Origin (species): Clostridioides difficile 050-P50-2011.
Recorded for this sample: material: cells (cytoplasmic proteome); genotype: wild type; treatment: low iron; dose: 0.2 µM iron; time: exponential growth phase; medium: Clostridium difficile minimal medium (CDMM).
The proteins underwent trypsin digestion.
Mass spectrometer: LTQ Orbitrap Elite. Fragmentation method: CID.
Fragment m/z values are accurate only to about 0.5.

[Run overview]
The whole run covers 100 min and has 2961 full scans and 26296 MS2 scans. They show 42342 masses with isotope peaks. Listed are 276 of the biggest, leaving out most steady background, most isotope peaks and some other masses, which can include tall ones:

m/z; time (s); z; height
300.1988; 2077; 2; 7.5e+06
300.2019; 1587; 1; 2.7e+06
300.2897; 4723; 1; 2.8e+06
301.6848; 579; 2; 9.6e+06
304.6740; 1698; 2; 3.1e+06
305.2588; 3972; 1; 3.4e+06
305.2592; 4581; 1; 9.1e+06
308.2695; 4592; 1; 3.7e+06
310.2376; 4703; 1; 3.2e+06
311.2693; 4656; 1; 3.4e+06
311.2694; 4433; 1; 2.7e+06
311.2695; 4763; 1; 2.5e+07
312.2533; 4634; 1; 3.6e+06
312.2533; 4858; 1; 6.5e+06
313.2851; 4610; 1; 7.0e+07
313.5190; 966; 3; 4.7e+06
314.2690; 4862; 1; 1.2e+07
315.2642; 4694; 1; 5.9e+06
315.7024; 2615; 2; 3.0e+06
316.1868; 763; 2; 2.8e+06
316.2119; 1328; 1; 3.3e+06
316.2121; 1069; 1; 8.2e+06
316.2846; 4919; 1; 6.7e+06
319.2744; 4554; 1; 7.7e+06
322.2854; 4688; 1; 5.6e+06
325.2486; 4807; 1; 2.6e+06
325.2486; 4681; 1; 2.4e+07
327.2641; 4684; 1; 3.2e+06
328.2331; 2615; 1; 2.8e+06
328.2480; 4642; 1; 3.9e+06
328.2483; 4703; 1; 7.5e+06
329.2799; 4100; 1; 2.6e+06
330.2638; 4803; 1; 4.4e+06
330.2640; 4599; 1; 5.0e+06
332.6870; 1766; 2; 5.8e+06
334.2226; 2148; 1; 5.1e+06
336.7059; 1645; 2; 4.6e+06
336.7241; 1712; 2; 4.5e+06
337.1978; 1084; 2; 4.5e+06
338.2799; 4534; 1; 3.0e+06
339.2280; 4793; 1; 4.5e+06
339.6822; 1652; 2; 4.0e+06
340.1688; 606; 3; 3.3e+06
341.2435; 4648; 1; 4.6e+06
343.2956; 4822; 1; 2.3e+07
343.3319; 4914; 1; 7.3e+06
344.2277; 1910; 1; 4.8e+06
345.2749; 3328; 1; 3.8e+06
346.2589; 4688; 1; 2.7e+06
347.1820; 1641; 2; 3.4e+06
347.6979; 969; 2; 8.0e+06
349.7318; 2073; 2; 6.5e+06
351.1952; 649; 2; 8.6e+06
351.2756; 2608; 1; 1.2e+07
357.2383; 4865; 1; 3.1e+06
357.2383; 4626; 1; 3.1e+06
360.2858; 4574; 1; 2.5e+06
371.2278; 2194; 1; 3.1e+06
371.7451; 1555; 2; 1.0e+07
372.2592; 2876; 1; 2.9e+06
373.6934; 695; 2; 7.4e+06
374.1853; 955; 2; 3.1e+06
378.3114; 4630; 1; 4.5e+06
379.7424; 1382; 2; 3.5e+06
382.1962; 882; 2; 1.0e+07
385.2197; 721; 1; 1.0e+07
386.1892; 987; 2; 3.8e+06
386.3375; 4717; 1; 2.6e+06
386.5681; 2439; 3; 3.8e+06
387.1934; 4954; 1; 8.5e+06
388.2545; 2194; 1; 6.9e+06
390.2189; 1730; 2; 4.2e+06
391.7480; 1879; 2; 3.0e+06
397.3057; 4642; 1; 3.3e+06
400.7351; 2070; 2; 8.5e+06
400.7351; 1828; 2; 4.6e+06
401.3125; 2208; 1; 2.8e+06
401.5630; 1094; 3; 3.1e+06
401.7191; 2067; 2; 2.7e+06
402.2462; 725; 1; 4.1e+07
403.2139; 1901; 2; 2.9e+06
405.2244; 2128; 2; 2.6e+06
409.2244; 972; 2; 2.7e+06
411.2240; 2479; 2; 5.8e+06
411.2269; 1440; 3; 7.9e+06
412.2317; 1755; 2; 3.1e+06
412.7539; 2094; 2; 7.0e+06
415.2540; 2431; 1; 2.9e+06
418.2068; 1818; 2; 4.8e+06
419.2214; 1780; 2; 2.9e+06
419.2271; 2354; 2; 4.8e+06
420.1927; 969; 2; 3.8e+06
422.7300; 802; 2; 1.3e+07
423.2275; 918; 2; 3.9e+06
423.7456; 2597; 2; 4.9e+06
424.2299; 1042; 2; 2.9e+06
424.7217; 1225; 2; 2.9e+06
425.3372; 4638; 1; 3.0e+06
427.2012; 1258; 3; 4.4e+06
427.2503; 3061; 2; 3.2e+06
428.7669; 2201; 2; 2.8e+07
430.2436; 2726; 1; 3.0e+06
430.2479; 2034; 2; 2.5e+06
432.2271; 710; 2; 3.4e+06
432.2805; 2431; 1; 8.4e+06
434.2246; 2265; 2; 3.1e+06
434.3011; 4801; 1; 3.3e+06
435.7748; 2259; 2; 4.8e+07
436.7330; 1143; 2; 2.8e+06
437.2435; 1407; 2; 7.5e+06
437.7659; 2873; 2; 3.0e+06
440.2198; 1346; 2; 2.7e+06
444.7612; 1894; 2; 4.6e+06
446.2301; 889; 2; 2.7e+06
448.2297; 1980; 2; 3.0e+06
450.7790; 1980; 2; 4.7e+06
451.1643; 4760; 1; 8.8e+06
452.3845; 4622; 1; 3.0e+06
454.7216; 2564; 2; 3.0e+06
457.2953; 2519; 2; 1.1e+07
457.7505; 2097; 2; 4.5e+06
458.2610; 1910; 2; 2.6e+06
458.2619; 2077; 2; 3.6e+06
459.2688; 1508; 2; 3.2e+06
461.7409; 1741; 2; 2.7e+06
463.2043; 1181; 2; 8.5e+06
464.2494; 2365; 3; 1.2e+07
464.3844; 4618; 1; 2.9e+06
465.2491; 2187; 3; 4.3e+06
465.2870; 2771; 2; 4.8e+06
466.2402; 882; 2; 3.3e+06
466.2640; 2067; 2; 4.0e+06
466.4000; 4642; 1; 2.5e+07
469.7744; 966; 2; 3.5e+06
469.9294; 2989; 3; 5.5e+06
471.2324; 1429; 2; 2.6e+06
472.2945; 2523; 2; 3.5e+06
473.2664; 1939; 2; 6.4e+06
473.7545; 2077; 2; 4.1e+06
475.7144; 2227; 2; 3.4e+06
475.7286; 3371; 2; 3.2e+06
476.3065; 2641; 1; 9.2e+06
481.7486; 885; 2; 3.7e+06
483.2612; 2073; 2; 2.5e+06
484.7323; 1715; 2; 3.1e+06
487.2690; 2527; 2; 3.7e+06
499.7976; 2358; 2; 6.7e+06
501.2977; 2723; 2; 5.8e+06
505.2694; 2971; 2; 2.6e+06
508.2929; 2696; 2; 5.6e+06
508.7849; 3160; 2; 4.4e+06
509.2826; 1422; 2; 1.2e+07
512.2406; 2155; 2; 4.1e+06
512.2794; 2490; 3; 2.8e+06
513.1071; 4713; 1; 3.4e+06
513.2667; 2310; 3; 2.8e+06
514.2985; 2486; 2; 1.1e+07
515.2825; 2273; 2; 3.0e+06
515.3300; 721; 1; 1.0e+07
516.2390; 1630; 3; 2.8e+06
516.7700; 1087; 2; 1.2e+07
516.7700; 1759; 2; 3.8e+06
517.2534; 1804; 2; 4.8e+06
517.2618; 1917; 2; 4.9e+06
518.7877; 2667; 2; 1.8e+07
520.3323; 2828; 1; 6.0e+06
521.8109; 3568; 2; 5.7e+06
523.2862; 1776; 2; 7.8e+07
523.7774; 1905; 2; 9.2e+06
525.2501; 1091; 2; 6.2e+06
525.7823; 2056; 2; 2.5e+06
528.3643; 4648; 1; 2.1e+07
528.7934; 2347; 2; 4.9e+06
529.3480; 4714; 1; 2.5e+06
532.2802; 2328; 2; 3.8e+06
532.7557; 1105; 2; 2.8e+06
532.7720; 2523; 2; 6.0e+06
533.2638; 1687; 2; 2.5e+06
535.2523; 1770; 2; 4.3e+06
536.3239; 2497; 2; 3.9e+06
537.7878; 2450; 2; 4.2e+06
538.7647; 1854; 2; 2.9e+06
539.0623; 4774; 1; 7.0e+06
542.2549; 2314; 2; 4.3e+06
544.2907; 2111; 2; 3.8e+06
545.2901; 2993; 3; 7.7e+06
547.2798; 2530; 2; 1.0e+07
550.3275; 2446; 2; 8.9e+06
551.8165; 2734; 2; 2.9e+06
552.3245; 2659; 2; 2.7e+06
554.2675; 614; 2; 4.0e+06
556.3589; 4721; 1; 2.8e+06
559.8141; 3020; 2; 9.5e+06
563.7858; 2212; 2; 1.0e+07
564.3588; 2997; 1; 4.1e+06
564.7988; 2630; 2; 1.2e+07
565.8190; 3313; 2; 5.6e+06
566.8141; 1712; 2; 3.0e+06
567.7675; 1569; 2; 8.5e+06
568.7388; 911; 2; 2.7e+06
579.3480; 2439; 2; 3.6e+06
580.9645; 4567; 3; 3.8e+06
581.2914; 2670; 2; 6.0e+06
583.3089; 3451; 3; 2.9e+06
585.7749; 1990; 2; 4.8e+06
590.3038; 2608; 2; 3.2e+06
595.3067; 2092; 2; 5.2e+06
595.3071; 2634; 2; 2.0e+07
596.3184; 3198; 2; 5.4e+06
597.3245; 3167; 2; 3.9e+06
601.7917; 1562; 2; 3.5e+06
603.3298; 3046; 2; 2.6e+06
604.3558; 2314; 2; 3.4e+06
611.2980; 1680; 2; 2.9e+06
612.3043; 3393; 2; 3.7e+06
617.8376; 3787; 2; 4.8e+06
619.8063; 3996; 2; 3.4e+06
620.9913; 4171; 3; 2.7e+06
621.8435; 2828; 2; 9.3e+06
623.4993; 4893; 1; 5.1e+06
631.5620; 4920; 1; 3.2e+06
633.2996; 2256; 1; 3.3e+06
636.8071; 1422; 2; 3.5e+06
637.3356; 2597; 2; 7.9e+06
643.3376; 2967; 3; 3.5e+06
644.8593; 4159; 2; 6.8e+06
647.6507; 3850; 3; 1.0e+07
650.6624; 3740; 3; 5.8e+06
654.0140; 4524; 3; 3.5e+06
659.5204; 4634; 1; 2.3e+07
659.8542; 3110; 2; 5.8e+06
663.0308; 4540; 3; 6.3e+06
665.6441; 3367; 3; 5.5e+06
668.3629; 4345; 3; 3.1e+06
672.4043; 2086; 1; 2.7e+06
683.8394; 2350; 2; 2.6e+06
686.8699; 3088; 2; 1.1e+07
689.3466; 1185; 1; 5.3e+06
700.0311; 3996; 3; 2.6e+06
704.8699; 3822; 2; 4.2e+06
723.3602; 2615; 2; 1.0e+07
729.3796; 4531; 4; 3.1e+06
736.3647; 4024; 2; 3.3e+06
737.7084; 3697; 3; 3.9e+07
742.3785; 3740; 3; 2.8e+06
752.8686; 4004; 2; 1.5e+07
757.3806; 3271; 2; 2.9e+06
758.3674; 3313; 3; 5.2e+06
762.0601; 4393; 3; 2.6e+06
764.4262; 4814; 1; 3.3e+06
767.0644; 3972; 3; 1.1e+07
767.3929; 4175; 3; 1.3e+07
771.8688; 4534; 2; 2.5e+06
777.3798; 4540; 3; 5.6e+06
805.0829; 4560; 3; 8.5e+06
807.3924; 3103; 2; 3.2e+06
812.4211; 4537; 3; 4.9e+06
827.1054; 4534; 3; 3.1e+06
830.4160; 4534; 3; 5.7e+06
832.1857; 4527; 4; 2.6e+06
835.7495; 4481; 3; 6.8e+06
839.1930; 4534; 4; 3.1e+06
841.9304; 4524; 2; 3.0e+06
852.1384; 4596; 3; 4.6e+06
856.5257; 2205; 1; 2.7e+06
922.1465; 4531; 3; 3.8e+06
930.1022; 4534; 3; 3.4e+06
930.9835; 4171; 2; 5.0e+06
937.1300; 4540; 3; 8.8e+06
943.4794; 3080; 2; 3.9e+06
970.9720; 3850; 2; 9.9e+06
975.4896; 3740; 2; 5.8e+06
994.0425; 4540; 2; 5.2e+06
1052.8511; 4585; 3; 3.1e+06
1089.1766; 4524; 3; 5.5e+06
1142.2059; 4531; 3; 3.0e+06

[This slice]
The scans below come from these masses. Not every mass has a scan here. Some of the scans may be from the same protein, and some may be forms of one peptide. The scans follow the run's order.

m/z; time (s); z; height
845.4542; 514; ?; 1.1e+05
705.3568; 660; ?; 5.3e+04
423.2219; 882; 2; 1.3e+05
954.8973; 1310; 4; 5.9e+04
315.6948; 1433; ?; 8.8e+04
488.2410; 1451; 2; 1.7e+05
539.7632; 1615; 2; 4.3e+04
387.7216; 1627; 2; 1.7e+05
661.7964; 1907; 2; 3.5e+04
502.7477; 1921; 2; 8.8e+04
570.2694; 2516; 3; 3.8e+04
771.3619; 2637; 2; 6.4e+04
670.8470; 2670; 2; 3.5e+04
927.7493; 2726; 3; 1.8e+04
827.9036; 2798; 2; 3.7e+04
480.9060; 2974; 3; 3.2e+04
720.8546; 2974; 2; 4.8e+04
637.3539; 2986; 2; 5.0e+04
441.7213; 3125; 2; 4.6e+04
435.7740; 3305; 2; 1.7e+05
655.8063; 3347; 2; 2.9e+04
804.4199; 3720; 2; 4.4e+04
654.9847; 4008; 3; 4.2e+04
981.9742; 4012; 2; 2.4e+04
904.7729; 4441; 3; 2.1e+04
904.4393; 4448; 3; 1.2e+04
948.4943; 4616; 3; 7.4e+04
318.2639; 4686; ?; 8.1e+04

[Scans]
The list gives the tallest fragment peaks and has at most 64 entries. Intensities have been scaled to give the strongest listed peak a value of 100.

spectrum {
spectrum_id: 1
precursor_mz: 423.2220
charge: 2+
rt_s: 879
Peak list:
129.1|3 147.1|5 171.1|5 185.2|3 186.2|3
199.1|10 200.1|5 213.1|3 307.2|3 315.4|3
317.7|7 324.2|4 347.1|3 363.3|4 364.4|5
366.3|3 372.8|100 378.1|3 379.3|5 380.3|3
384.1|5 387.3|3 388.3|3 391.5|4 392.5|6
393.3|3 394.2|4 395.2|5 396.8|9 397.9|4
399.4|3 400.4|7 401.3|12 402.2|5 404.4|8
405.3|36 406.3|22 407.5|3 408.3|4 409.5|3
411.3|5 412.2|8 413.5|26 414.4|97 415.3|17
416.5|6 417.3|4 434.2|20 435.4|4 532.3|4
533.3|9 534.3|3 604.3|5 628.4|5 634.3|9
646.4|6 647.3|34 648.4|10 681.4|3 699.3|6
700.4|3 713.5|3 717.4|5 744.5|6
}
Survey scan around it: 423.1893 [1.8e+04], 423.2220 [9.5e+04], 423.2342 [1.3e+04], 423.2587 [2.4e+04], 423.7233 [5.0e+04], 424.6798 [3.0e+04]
Best match: QALEQEK
Estimated probability: 95%
Fragment assignments: 147.1 y1, 533.3 y4, 646.4 y5, 717.4 y6, 628.4 y5-H2O, 681.4 b6-H2O, 414.4 p-H2O++, 534.3 y4 13C

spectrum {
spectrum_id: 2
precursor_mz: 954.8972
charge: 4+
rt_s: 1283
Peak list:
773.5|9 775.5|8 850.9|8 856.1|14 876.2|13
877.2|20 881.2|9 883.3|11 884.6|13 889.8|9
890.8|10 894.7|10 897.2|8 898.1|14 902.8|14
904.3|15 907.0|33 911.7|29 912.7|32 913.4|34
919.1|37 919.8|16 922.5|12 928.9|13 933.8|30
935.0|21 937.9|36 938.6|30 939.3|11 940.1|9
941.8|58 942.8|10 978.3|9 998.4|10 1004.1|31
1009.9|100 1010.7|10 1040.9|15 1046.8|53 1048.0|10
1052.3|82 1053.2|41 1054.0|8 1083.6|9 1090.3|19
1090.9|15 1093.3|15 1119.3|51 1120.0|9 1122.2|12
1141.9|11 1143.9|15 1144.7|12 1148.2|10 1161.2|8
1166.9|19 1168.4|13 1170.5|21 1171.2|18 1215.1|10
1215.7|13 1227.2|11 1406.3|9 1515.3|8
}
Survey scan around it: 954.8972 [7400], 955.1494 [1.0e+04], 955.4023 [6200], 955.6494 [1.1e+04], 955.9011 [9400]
Best match: unidentified

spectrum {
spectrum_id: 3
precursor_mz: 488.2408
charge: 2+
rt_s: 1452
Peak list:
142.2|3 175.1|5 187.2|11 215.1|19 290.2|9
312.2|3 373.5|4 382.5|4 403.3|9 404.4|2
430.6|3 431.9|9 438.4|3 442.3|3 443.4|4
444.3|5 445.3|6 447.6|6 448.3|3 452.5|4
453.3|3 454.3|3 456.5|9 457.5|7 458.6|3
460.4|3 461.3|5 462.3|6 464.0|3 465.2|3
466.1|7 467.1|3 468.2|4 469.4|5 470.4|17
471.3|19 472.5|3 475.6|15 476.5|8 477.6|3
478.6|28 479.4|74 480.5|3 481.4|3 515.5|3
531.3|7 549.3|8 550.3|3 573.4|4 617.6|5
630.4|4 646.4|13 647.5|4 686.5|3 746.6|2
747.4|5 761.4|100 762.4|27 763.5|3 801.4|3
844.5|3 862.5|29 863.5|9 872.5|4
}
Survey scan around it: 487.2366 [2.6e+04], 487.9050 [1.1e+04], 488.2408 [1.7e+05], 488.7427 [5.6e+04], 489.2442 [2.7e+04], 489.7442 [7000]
Best match: ITDDQIDR
Estimated probability: 99%
Fragment assignments: 175.1 y1, 290.2 y2, 403.3 y3, 531.3 y4, 646.4 y5, 761.4 y6, 862.5 y7, 431.9 y7++, 215.1 b2, 445.3 b4, 573.4 b5, 686.5 b6, 801.4 b7, 844.5 y7-H2O, 312.2 b3-H2O, 187.2 a2, 479.4 p-H2O++, 404.4 y3 13C, 647.5 y5 13C, 762.4 y6 13C, 863.5 y7 13C

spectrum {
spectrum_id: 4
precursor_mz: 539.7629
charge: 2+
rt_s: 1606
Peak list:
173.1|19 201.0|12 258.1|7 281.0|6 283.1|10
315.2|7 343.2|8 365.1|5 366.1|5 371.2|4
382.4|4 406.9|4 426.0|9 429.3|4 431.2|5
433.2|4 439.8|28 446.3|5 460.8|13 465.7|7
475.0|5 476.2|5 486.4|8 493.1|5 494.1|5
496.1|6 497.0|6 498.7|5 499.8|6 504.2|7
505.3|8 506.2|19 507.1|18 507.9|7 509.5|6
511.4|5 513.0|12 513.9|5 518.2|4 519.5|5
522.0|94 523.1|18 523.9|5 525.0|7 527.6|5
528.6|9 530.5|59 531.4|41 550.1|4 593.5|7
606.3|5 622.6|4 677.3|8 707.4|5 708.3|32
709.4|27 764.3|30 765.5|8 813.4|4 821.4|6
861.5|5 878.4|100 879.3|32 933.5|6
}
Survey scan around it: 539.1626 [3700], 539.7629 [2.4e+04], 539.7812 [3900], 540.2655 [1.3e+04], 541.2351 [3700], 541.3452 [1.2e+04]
Best match: SIGIDM(ox)NANK
Estimated probability: 99%
Fragment assignments: 446.3 y4, 708.3 y6, 821.4 y7, 878.4 y8, 439.8 y8++, 201.0 b2, 258.1 b3, 371.2 b4, 315.2 y3-NH3, 429.3 y4-NH3, 173.1 a2, 343.2 a4, 530.5 p-H2O++, 879.3 y8 13C

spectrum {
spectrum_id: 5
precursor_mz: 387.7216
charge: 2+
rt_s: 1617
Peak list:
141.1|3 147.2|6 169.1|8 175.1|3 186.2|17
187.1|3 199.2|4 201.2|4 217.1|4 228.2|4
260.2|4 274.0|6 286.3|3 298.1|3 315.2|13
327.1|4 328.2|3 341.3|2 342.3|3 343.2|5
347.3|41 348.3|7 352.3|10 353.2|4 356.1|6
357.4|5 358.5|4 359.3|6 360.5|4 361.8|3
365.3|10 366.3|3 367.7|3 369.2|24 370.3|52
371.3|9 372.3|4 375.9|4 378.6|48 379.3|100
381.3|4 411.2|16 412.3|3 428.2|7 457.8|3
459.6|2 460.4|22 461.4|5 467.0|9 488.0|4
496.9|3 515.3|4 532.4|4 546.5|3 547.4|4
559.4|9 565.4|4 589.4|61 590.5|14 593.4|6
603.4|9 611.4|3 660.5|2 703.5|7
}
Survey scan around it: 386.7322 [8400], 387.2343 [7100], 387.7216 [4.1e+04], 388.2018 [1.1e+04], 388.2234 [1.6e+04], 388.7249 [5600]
Best match: ANEISLK
Estimated probability: 98%
Fragment assignments: 147.2 y1, 260.2 y2, 347.3 y3, 460.4 y4, 589.4 y5, 703.5 y6, 352.3 y6++, 186.2 b2, 315.2 b3, 428.2 b4, 515.3 b5, 169.1 b2-NH3, 298.1 b3-NH3, 411.2 b4-NH3, 611.4 b6-NH3, 378.6 p-H2O++, 412.3 b4-NH3 13C, 461.4 y4 13C, 590.5 y5 13C

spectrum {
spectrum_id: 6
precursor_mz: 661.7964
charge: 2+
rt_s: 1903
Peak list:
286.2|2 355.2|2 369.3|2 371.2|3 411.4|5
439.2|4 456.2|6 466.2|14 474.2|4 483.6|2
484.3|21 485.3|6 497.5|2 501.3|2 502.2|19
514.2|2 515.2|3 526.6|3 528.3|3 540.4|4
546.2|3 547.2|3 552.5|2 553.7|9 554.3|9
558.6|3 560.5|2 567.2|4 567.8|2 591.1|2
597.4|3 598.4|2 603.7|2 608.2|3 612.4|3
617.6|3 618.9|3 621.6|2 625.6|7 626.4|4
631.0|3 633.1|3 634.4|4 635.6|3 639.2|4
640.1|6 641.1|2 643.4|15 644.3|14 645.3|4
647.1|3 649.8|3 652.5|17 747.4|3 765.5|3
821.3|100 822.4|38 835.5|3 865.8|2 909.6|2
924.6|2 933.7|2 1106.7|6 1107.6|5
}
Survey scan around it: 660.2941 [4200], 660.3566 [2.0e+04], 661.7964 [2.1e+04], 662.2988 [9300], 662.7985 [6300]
Best match: no peptide assigned

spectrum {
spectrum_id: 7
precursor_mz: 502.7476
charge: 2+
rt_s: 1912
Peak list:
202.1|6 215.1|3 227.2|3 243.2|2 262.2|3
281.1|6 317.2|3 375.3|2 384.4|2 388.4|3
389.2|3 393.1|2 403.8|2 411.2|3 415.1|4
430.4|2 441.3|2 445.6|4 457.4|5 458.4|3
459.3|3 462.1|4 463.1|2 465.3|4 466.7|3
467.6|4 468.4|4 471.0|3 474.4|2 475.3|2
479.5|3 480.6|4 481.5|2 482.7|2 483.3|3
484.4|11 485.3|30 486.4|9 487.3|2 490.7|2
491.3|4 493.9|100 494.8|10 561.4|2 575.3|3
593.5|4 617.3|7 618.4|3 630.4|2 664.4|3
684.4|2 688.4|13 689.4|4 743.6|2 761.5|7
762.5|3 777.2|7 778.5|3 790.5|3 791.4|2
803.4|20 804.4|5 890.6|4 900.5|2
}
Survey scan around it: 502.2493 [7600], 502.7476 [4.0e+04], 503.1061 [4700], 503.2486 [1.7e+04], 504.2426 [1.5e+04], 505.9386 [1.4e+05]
Best match: NSDALEIDK
Estimated probability: 99%
Fragment assignments: 262.2 y2, 375.3 y3, 617.3 y5, 688.4 y6, 803.4 y7, 202.1 b2, 317.2 b3, 630.4 b6, 493.9 p-H2O++, 618.4 y5 13C, 689.4 y6 13C, 804.4 y7 13C

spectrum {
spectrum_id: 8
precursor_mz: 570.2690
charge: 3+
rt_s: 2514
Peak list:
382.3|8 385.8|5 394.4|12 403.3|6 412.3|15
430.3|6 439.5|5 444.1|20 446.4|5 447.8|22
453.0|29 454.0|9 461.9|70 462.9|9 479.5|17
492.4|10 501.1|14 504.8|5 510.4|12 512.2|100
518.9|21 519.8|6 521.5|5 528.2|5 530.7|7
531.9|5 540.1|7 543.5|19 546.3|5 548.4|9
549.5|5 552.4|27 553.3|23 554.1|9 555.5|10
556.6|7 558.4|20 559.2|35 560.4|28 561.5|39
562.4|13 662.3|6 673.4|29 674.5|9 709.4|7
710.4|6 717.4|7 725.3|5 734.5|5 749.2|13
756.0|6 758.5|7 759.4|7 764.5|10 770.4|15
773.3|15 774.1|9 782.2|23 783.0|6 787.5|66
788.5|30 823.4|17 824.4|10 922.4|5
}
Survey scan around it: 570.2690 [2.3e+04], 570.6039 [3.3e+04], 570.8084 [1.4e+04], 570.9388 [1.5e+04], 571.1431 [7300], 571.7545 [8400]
Best match: SHM(ox)SSYNVNLNDAIK
Estimated probability: 99%
Fragment assignments: 446.4 y4, 673.4 y6, 787.5 y7, 394.4 y7++, 444.1 y8++, 501.1 y9++, 546.3 b5, 709.4 b6, 823.4 b7, 412.3 b7++, 922.4 b8, 461.9 b8++, 518.9 b9++, 782.2 b14++, 674.5 y6 13C, 788.5 y7 13C, 824.4 b7 13C

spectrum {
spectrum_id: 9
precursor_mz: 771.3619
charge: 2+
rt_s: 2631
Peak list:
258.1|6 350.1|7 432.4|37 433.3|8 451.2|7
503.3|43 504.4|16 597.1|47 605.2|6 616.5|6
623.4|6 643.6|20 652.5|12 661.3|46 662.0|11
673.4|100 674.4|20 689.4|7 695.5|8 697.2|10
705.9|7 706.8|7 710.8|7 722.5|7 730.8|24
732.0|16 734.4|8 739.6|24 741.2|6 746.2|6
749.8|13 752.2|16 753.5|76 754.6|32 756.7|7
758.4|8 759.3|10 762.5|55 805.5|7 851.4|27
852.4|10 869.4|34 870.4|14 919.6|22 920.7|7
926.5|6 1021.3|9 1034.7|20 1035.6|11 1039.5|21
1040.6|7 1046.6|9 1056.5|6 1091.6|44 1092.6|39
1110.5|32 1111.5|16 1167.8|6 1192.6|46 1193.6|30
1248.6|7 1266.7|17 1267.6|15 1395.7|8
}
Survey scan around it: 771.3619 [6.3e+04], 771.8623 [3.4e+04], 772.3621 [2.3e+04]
Best match: GYETGDM(ox)VGLAGVEK
Estimated probability: 99%
Fragment assignments: 432.4 y4, 503.3 y5, 616.5 y6, 673.4 y7, 919.6 y9, 1034.7 y10, 1091.6 y11, 1192.6 y12, 597.1 y12++, 661.3 y13++, 350.1 b3, 451.2 b4, 623.4 b6, 869.4 b8, 926.5 b9, 1039.5 b10, 1110.5 b11, 1266.7 b13, 1395.7 b14, 258.1 y2-H2O, 652.5 y13-H2O++, 605.2 b6-H2O, 752.2 b7-H2O, 851.4 b8-H2O, 1248.6 b13-H2O, 762.5 p-H2O++, 504.4 y5 13C, 674.4 y7 13C, 852.4 b8-H2O 13C, 870.4 b8 13C, 920.7 y9 13C, 1035.6 y10 13C, 1040.6 b10 13C, 1111.5 b11 13C, 1193.6 y12 13C, 1267.6 b13 13C

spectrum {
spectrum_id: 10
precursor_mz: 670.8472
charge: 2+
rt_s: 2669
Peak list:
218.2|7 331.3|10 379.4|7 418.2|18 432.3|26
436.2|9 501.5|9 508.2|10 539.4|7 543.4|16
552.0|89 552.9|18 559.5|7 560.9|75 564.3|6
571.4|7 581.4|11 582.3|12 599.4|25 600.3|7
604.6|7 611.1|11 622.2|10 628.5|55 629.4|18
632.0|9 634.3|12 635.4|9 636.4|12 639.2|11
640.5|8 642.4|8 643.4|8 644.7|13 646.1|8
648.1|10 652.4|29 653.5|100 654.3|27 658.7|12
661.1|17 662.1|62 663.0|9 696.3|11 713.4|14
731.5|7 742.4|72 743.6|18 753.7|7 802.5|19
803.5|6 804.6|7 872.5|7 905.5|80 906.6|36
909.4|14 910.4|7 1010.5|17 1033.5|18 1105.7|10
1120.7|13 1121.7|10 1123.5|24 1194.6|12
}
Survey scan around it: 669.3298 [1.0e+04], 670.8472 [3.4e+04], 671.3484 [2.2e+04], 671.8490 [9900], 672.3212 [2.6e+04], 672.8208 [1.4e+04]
Best match: GYSQYNPVTIAK
Estimated probability: 99%
Fragment assignments: 218.2 y2, 331.3 y3, 432.3 y4, 628.5 y6, 742.4 y7, 905.5 y8, 1033.5 y9, 1120.7 y10, 560.9 y10++, 642.4 y11++, 436.2 b4, 599.4 b5, 713.4 b6, 909.4 b8, 1010.5 b9, 1123.5 b10, 1194.6 b11, 552.0 y10-H2O++, 418.2 b4-H2O, 582.3 b5-NH3, 696.3 b6-NH3, 571.4 a5, 662.1 p-H2O++, 600.3 b5 13C, 629.4 y6 13C, 743.6 y7 13C, 906.6 y8 13C, 910.4 b8 13C, 1121.7 y10 13C

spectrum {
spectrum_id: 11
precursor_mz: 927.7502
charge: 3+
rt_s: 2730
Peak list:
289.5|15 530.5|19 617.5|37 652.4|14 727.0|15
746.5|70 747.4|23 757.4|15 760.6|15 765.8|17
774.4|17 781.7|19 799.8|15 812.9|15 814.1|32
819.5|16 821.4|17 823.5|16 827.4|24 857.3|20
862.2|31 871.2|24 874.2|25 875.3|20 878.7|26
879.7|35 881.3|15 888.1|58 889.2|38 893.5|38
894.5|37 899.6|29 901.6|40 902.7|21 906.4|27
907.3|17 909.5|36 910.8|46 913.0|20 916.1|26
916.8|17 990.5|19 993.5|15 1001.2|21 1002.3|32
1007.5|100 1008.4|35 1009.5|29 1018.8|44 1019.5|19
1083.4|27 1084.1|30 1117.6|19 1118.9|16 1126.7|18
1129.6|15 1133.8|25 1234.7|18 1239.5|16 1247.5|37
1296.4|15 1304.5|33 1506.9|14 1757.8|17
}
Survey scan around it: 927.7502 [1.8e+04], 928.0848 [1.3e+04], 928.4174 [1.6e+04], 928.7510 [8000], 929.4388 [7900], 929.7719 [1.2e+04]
Best match: NDNKTNDVNNSSDENINFESQINR
Estimated probability: 99%
Fragment assignments: 530.5 y4, 617.5 y5, 746.5 y6, 893.5 y7, 1007.5 y8, 1234.7 y10, 827.4 y14++, 901.6 b8, 1129.6 b10, 652.4 b12++, 888.1 b16++, 1018.8 b18++, 1083.4 b19++, 1126.7 b20++, 1247.5 b22++, 1304.5 b23++, 1757.8 b16-NH3, 1117.6 b20-H2O++, 990.5 y17++ or y8-NH3, 747.4 y6 13C, 902.7 b8 13C, 1008.4 y8 13C

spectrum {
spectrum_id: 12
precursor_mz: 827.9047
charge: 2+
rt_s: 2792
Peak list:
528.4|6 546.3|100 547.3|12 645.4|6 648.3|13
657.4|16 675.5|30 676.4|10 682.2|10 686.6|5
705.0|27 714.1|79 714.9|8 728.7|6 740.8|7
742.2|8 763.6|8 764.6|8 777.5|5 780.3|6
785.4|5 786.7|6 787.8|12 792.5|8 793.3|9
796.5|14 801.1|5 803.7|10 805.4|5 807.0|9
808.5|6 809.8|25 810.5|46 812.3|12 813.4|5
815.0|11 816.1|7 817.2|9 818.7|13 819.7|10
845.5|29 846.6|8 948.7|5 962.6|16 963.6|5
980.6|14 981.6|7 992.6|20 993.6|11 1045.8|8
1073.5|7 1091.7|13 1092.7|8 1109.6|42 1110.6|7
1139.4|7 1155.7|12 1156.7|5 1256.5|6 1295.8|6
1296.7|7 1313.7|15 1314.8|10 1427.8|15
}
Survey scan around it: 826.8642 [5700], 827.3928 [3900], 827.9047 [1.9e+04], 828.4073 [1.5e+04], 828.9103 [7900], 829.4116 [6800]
Best match: EVIGTYM(ox)GLEPTNSK
Estimated probability: 99%
Fragment assignments: 546.3 y5, 675.5 y6, 845.5 y8, 992.6 y9, 1155.7 y10, 1256.5 y11, 1313.7 y12, 714.1 y13++, 763.6 y14++, 810.5 b7, 980.6 b9, 1109.6 b10, 528.4 y5-H2O, 1295.8 y12-H2O, 1296.7 y12-NH3, 645.4 b6-H2O, 792.5 b7-H2O, 962.6 b9-H2O, 1091.7 b10-H2O, 657.4 y6-H2O or y12++, 547.3 y5 13C, 676.4 y6 13C, 846.6 y8 13C, 963.6 b9-H2O 13C, 981.6 b9 13C, 993.6 y9 13C, 1092.7 b10-H2O 13C, 1110.6 b10 13C, 1156.7 y10 13C, 1314.8 y12 13C

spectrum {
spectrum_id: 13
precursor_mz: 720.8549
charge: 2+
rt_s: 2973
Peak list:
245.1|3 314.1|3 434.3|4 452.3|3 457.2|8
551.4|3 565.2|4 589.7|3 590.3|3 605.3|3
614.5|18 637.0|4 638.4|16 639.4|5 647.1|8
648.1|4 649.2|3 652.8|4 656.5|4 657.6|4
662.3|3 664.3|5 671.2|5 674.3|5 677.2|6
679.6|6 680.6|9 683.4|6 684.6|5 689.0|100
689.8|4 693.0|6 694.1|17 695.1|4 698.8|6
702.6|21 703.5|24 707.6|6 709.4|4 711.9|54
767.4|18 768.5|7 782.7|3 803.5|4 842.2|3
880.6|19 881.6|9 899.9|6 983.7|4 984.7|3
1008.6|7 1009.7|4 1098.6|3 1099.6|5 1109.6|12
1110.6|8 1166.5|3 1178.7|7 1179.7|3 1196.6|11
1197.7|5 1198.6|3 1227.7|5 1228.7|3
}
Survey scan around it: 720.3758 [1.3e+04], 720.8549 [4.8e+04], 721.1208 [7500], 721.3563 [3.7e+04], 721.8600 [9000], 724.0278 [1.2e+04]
Best match: M(ox)PSTQIESYLQK
Estimated probability: 99%
Fragment assignments: 551.4 y4, 638.4 y5, 767.4 y6, 880.6 y7, 1008.6 y8, 1109.6 y9, 1196.6 y10, 245.1 b2, 674.3 b6, 803.5 b7, 1166.5 b10, 1178.7 y10-H2O, 314.1 b3-H2O, 711.9 p-H2O++, 639.4 y5 13C, 768.5 y6 13C, 881.6 y7 13C, 1009.7 y8 13C, 1110.6 y9 13C, 1197.7 y10 13C

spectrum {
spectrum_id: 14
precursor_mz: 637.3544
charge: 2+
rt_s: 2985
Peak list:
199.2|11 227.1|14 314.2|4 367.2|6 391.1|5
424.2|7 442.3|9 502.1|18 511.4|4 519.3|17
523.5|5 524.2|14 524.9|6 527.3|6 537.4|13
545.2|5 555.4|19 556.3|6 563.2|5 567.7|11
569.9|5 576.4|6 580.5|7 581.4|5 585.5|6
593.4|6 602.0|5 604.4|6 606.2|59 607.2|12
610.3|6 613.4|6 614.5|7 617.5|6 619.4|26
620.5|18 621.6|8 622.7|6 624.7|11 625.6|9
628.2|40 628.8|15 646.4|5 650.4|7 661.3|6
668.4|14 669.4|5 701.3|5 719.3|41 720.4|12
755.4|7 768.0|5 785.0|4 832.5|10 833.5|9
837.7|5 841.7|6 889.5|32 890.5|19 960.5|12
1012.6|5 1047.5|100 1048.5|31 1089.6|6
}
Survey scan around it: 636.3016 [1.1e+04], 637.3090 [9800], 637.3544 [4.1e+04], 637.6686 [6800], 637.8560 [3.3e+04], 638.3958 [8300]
Best match: LISAGILSQEDK
Estimated probability: 99%
Fragment assignments: 391.1 y3, 519.3 y4, 606.2 y5, 719.3 y6, 832.5 y7, 889.5 y8, 960.5 y9, 1047.5 y10, 524.2 y10++, 227.1 b2, 314.2 b3, 442.3 b5, 555.4 b6, 668.4 b7, 755.4 b8, 1012.6 b10, 701.3 y6-H2O, 367.2 b4-H2O, 424.2 b5-H2O, 537.4 b6-H2O, 650.4 b7-H2O, 199.2 a2, 527.3 a6, 628.2 p-H2O++, 556.3 b6 13C, 607.2 y5 13C, 669.4 b7 13C, 720.4 y6 13C, 890.5 y8 13C, 1048.5 y10 13C

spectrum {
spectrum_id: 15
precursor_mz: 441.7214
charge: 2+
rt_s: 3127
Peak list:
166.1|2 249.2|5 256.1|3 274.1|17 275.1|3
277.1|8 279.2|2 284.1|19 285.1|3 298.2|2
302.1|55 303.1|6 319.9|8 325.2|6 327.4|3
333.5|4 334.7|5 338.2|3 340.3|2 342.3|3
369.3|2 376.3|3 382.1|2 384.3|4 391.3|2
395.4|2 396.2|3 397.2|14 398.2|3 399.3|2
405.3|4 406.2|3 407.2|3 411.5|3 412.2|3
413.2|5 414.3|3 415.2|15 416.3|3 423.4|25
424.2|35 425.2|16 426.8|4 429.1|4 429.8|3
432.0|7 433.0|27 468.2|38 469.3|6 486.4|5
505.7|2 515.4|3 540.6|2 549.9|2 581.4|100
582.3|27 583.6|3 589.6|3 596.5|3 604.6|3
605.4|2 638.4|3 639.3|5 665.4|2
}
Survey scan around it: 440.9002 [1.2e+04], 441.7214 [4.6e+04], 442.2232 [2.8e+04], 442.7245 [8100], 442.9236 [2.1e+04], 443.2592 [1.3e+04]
Best match: DWLASYK
Estimated probability: 95%
Fragment assignments: 468.2 y4, 581.4 y5, 302.1 b2, 415.2 b3, 284.1 b2-H2O, 274.1 a2, 397.2 y3 or b3-H2O, 433.0 p-H2O++, 416.3 b3 13C, 469.3 y4 13C, 582.3 y5 13C

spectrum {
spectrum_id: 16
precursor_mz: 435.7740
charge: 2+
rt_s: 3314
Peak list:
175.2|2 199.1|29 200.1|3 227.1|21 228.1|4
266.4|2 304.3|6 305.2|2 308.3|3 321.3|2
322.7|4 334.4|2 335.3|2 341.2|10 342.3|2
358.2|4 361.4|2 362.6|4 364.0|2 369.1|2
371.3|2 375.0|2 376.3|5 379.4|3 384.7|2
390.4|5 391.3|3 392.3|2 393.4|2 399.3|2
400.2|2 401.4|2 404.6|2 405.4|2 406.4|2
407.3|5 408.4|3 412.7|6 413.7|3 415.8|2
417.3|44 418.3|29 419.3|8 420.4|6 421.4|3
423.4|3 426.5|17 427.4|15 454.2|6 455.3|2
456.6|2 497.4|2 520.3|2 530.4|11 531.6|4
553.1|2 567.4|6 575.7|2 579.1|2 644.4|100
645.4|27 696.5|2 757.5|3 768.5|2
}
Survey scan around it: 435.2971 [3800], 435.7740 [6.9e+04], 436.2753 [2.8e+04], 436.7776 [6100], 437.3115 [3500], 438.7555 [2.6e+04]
Best match: LINLLER
Estimated probability: 98%
Fragment assignments: 175.2 y1, 304.3 y2, 417.3 y3, 530.4 y4, 644.4 y5, 757.5 y6, 227.1 b2, 341.2 b3, 454.2 b4, 567.4 b5, 696.5 b6, 400.2 y3-NH3, 199.1 a2, 426.5 p-H2O++, 455.3 b4 13C, 531.6 y4 13C, 645.4 y5 13C

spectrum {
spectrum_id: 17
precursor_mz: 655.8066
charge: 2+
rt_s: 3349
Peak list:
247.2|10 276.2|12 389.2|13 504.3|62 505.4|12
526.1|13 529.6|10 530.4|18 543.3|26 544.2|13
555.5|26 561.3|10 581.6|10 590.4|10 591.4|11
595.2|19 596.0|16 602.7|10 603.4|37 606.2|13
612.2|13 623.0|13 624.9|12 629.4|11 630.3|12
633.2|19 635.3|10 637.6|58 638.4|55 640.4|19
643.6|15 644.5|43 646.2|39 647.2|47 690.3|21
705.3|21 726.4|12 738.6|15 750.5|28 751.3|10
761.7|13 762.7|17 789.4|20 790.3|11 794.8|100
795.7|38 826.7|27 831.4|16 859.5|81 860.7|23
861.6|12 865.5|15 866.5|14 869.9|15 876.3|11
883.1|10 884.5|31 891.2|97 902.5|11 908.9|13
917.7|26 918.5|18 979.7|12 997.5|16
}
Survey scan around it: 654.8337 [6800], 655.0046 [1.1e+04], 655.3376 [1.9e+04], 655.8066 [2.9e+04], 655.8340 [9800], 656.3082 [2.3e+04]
Best match: EMANDFVDITR
Estimated probability: 99%
Fragment assignments: 276.2 y2, 389.2 y3, 504.3 y4, 603.4 y5, 750.5 y6, 865.5 y7, 979.7 y8, 526.1 y9++, 591.4 y10++, 561.3 b5, 543.3 b5-H2O, 690.3 b6-H2O, 789.4 b7-H2O, 647.2 p-H2O++, 505.4 y4 13C, 751.3 y6 13C, 790.3 b7-H2O 13C

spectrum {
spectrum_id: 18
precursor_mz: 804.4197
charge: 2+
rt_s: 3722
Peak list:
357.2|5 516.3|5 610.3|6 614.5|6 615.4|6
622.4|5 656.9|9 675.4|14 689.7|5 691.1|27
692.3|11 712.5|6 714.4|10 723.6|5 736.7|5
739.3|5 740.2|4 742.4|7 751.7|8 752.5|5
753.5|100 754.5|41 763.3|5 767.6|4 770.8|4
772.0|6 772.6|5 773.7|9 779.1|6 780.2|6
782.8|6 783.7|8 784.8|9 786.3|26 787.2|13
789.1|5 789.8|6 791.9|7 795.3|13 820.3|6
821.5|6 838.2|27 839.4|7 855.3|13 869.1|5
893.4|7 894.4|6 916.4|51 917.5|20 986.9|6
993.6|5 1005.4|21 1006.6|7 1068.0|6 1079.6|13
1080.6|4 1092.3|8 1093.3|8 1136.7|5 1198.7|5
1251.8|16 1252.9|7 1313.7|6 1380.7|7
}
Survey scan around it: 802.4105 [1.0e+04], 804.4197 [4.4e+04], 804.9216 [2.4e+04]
Best match: LNEN(deam)GYYPPILVSK
Estimated probability: 98%
Fragment assignments: 753.5 y7, 916.4 y8, 1079.6 y9, 1136.7 y10, 1251.8 y11, 1380.7 y12, 691.1 y12++, 357.2 b3, 855.3 b7, 675.4 b6-NH3, 838.2 b7-NH3, 795.3 p-H2O++, 754.5 y7 13C, 917.5 y8 13C, 1080.6 y9 13C, 1252.9 y11 13C

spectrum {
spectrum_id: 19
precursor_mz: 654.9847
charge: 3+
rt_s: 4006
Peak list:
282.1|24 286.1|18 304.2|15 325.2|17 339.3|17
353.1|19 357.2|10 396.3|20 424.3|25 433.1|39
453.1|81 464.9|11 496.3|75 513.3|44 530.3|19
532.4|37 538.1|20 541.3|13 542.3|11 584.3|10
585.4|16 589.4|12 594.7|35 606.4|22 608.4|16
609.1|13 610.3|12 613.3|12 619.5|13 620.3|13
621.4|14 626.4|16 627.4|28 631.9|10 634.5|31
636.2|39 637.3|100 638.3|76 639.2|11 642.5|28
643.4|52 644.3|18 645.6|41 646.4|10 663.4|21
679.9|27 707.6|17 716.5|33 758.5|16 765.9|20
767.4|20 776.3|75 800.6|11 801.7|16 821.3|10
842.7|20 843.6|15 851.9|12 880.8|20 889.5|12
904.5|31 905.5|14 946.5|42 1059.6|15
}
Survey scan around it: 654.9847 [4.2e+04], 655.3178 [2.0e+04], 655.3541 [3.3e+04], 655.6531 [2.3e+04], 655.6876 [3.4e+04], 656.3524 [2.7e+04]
Best match: LFGLDQNTGLQDEVEER
Estimated probability: 99%
Fragment assignments: 304.2 y2, 433.1 y3, 532.4 y4, 776.3 y6, 904.5 y7, 538.1 y9++, 645.6 y11++, 851.9 y15++, 889.5 b8, 946.5 b9, 1059.6 b10, 530.3 b10++, 594.7 b11++, 716.5 b13++, 765.9 b14++, 464.9 b9-H2O++, 585.4 b11-H2O++, 905.5 y7 13C

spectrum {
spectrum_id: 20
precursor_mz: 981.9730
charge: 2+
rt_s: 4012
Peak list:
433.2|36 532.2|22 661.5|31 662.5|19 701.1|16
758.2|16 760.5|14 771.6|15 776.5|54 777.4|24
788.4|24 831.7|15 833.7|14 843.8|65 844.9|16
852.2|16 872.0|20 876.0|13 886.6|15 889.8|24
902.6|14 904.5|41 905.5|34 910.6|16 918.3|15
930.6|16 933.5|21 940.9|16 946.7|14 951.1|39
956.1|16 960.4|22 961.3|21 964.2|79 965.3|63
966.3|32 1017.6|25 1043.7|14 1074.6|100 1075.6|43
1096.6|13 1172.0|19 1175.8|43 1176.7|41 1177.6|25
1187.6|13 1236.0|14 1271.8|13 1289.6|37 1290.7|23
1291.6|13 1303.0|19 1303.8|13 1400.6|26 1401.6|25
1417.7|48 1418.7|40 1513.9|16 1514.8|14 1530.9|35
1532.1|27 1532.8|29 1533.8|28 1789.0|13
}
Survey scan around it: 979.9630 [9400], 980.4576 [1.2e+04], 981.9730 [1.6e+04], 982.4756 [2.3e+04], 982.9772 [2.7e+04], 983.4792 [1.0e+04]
The same neutral mass as scan 19, in a different charge state and at about the same time. Recurring here: that scan's b9, y3, y4, y6, y7 and y15++.
Best match: LFGLDQNTGLQDEVEER
Estimated probability: 99%
Fragment assignments: 433.2 y3, 532.2 y4, 661.5 y5, 776.5 y6, 904.5 y7, 1017.6 y8, 1074.6 y9, 1175.8 y10, 1289.6 y11, 1417.7 y12, 1532.8 y13, 852.2 y15++, 788.4 b7, 946.7 b9, 1187.6 b11, 1303.0 b12, 1530.9 b14, 1789.0 b16, 886.6 y7-H2O, 1271.8 y11-H2O, 771.6 b7-NH3, 1513.9 b14-NH3, 760.5 a7, 777.4 y6 13C, 1075.6 y9 13C, 1290.7 y11 13C, 1303.8 b12 13C, 1418.7 y12 13C, 1514.8 b14-NH3 13C, 1532.1 b14 13C, 1533.8 y13 13C

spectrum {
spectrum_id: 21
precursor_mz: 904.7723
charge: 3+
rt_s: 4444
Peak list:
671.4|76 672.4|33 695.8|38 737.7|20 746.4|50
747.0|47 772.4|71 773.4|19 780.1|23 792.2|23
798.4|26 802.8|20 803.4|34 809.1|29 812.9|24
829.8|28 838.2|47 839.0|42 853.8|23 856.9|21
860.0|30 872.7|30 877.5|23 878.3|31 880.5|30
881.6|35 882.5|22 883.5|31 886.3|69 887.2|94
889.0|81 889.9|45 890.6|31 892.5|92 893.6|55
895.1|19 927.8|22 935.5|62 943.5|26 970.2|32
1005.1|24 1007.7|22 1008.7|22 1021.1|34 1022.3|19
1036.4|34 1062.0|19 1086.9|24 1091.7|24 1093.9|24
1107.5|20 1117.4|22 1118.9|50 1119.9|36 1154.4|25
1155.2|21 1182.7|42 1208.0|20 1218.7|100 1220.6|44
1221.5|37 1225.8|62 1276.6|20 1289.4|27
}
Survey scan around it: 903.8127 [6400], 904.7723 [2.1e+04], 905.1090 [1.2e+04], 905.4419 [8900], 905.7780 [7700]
Best match: WSTADTFNLAIGQGENAYTPAQISR with an M+1 precursor
Estimated probability: 90%
Fragment assignments: 671.4 y6, 772.4 y7, 935.5 y8, 746.4 y14++, 802.8 y15++, 895.1 y17++, 1036.4 b9, 1107.5 b10, 1220.6 b11, 889.0 b17++, 1021.1 b19++, 1225.8 b23++, 672.4 y6 13C, 773.4 y7 13C, 1221.5 b11 13C

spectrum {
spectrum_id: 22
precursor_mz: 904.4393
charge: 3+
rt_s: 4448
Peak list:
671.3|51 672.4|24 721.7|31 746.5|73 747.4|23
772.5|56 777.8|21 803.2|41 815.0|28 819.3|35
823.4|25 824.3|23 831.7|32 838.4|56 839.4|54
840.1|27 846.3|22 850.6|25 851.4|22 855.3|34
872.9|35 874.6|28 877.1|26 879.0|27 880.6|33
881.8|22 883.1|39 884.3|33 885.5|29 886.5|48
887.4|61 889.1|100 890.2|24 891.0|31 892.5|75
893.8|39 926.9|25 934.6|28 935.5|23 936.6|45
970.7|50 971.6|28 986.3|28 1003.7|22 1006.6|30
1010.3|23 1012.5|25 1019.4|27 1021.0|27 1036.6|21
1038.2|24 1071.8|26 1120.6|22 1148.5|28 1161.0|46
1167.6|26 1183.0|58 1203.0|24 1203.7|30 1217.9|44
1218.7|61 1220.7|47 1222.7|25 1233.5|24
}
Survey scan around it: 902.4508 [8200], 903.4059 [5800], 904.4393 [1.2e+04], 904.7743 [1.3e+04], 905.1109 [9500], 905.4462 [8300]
Best match: WSTADTFNLAIGQGENAYTPAQISR
Estimated probability: 90%
Fragment assignments: 671.3 y6, 772.5 y7, 1006.6 y9, 1120.6 y10, 746.5 y14++, 803.2 y15++, 838.4 y16++, 1036.6 b9, 1220.7 b11, 889.1 b17++, 970.7 b18++, 1021.0 b19++, 672.4 y6 13C

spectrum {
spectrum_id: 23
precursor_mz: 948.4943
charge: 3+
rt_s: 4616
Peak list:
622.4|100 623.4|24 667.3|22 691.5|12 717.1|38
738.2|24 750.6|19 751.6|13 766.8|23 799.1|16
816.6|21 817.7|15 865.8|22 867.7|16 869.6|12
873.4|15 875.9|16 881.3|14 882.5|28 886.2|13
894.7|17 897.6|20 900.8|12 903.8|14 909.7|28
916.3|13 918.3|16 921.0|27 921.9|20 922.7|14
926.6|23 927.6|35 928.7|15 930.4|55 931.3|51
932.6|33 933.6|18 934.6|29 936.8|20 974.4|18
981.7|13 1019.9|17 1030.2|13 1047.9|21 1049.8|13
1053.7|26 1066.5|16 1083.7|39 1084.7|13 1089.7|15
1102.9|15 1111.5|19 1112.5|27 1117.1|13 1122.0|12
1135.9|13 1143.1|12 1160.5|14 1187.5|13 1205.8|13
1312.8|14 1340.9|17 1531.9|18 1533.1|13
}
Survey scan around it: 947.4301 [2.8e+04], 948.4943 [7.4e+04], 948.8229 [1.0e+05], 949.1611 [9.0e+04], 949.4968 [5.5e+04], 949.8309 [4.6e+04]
Best match: NPNDLLAGSPLLNLVTQGEFQPGSSFK
Estimated probability: 90%
Fragment assignments: 622.4 y6, 750.6 y7, 897.6 y8, 1083.7 y10, 1312.8 y12, 981.7 y18++, 1053.7 y20++, 667.3 b6, 882.5 b9, 1205.8 b12, 717.1 b14++, 1531.9 b15, 766.8 b15++, 881.3 b17++, 909.7 b18++, 1047.9 b20++, 1066.5 y10-NH3, 623.4 y6 13C, 1084.7 y10 13C, 1533.1 b15 13C

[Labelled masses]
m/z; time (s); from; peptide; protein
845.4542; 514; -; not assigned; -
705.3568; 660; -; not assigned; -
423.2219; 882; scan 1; QALEQEK; MobA/MobL protein (A0A5E4DMP3)
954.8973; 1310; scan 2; not assigned; -
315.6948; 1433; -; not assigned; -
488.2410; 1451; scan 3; ITDDQIDR; Penicillin-binding protein (A0A9P4D8B6)
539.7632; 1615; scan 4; SIGIDM(ox)NANK; Penicillin-binding protein (A0A9P4D8B6)
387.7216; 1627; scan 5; ANEISLK; Penicillin-binding protein (A0A9P4D8B6)
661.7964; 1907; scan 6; not assigned; -
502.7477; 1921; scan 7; NSDALEIDK; Penicillin-binding protein (A0A9P4D8B6)
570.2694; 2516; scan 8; SHM(ox)SSYNVNLNDAIK; Penicillin-binding protein (A0A9P4D8B6)
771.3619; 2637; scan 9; GYETGDM(ox)VGLAGVEK; Penicillin-binding protein (A0A9P4D8B6)
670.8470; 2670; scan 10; GYSQYNPVTIAK; Penicillin-binding protein (A0A9P4D8B6)
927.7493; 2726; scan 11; NDNKTNDVNNSSDENINFESQINR; Penicillin-binding protein (A0A9P4D8B6)
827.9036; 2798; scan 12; EVIGTYM(ox)GLEPTNSK; Penicillin-binding protein (A0A9P4D8B6)
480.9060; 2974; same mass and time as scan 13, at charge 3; M(ox)PSTQIESYLQK; Penicillin-binding protein (A0A9P4D8B6)
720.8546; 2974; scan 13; M(ox)PSTQIESYLQK; Penicillin-binding protein (A0A9P4D8B6)
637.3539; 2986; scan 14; LISAGILSQEDK; Penicillin-binding protein (A0A9P4D8B6)
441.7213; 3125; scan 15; DWLASYK; Penicillin-binding protein (A0A9P4D8B6)
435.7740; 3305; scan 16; LINLLER; Penicillin-binding protein (A0A9P4D8B6)
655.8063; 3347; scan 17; EMANDFVDITR; Penicillin-binding protein (A0A9P4D8B6)
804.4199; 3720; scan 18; LNEN(deam)GYYPPILVSK; Penicillin-binding protein (A0A9P4D8B6)
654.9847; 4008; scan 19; LFGLDQNTGLQDEVEER; Penicillin-binding protein (A0A9P4D8B6)
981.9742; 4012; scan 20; LFGLDQNTGLQDEVEER; Penicillin-binding protein (A0A9P4D8B6)
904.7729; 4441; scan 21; WSTADTFNLAIGQGENAYTPAQISR with an M+1 precursor; Penicillin-binding protein (A0A9P4D8B6)
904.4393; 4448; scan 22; WSTADTFNLAIGQGENAYTPAQISR; Penicillin-binding protein (A0A9P4D8B6)
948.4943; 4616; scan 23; NPNDLLAGSPLLNLVTQGEFQPGSSFK; Penicillin-binding protein (A0A9P4D8B6)
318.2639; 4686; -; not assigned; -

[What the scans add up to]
- Scans 3, 4, 5, 7, 8, 9, 10, 11, 12, 13, 14, 15, 16, 17, 18, 19, 20, 21, 22 and 23: 18 peptides of Penicillin-binding protein (KRQ00_000700, A0A9P4D8B6). These scans cover residues 95-108, 160-171, 182-195, 206-212, 229-237, 258-269, 315-341, 469-495, 569-578, 585-601, 626-636, 696-720, 818-832, 904-911 and 954-992 of its 992 residues.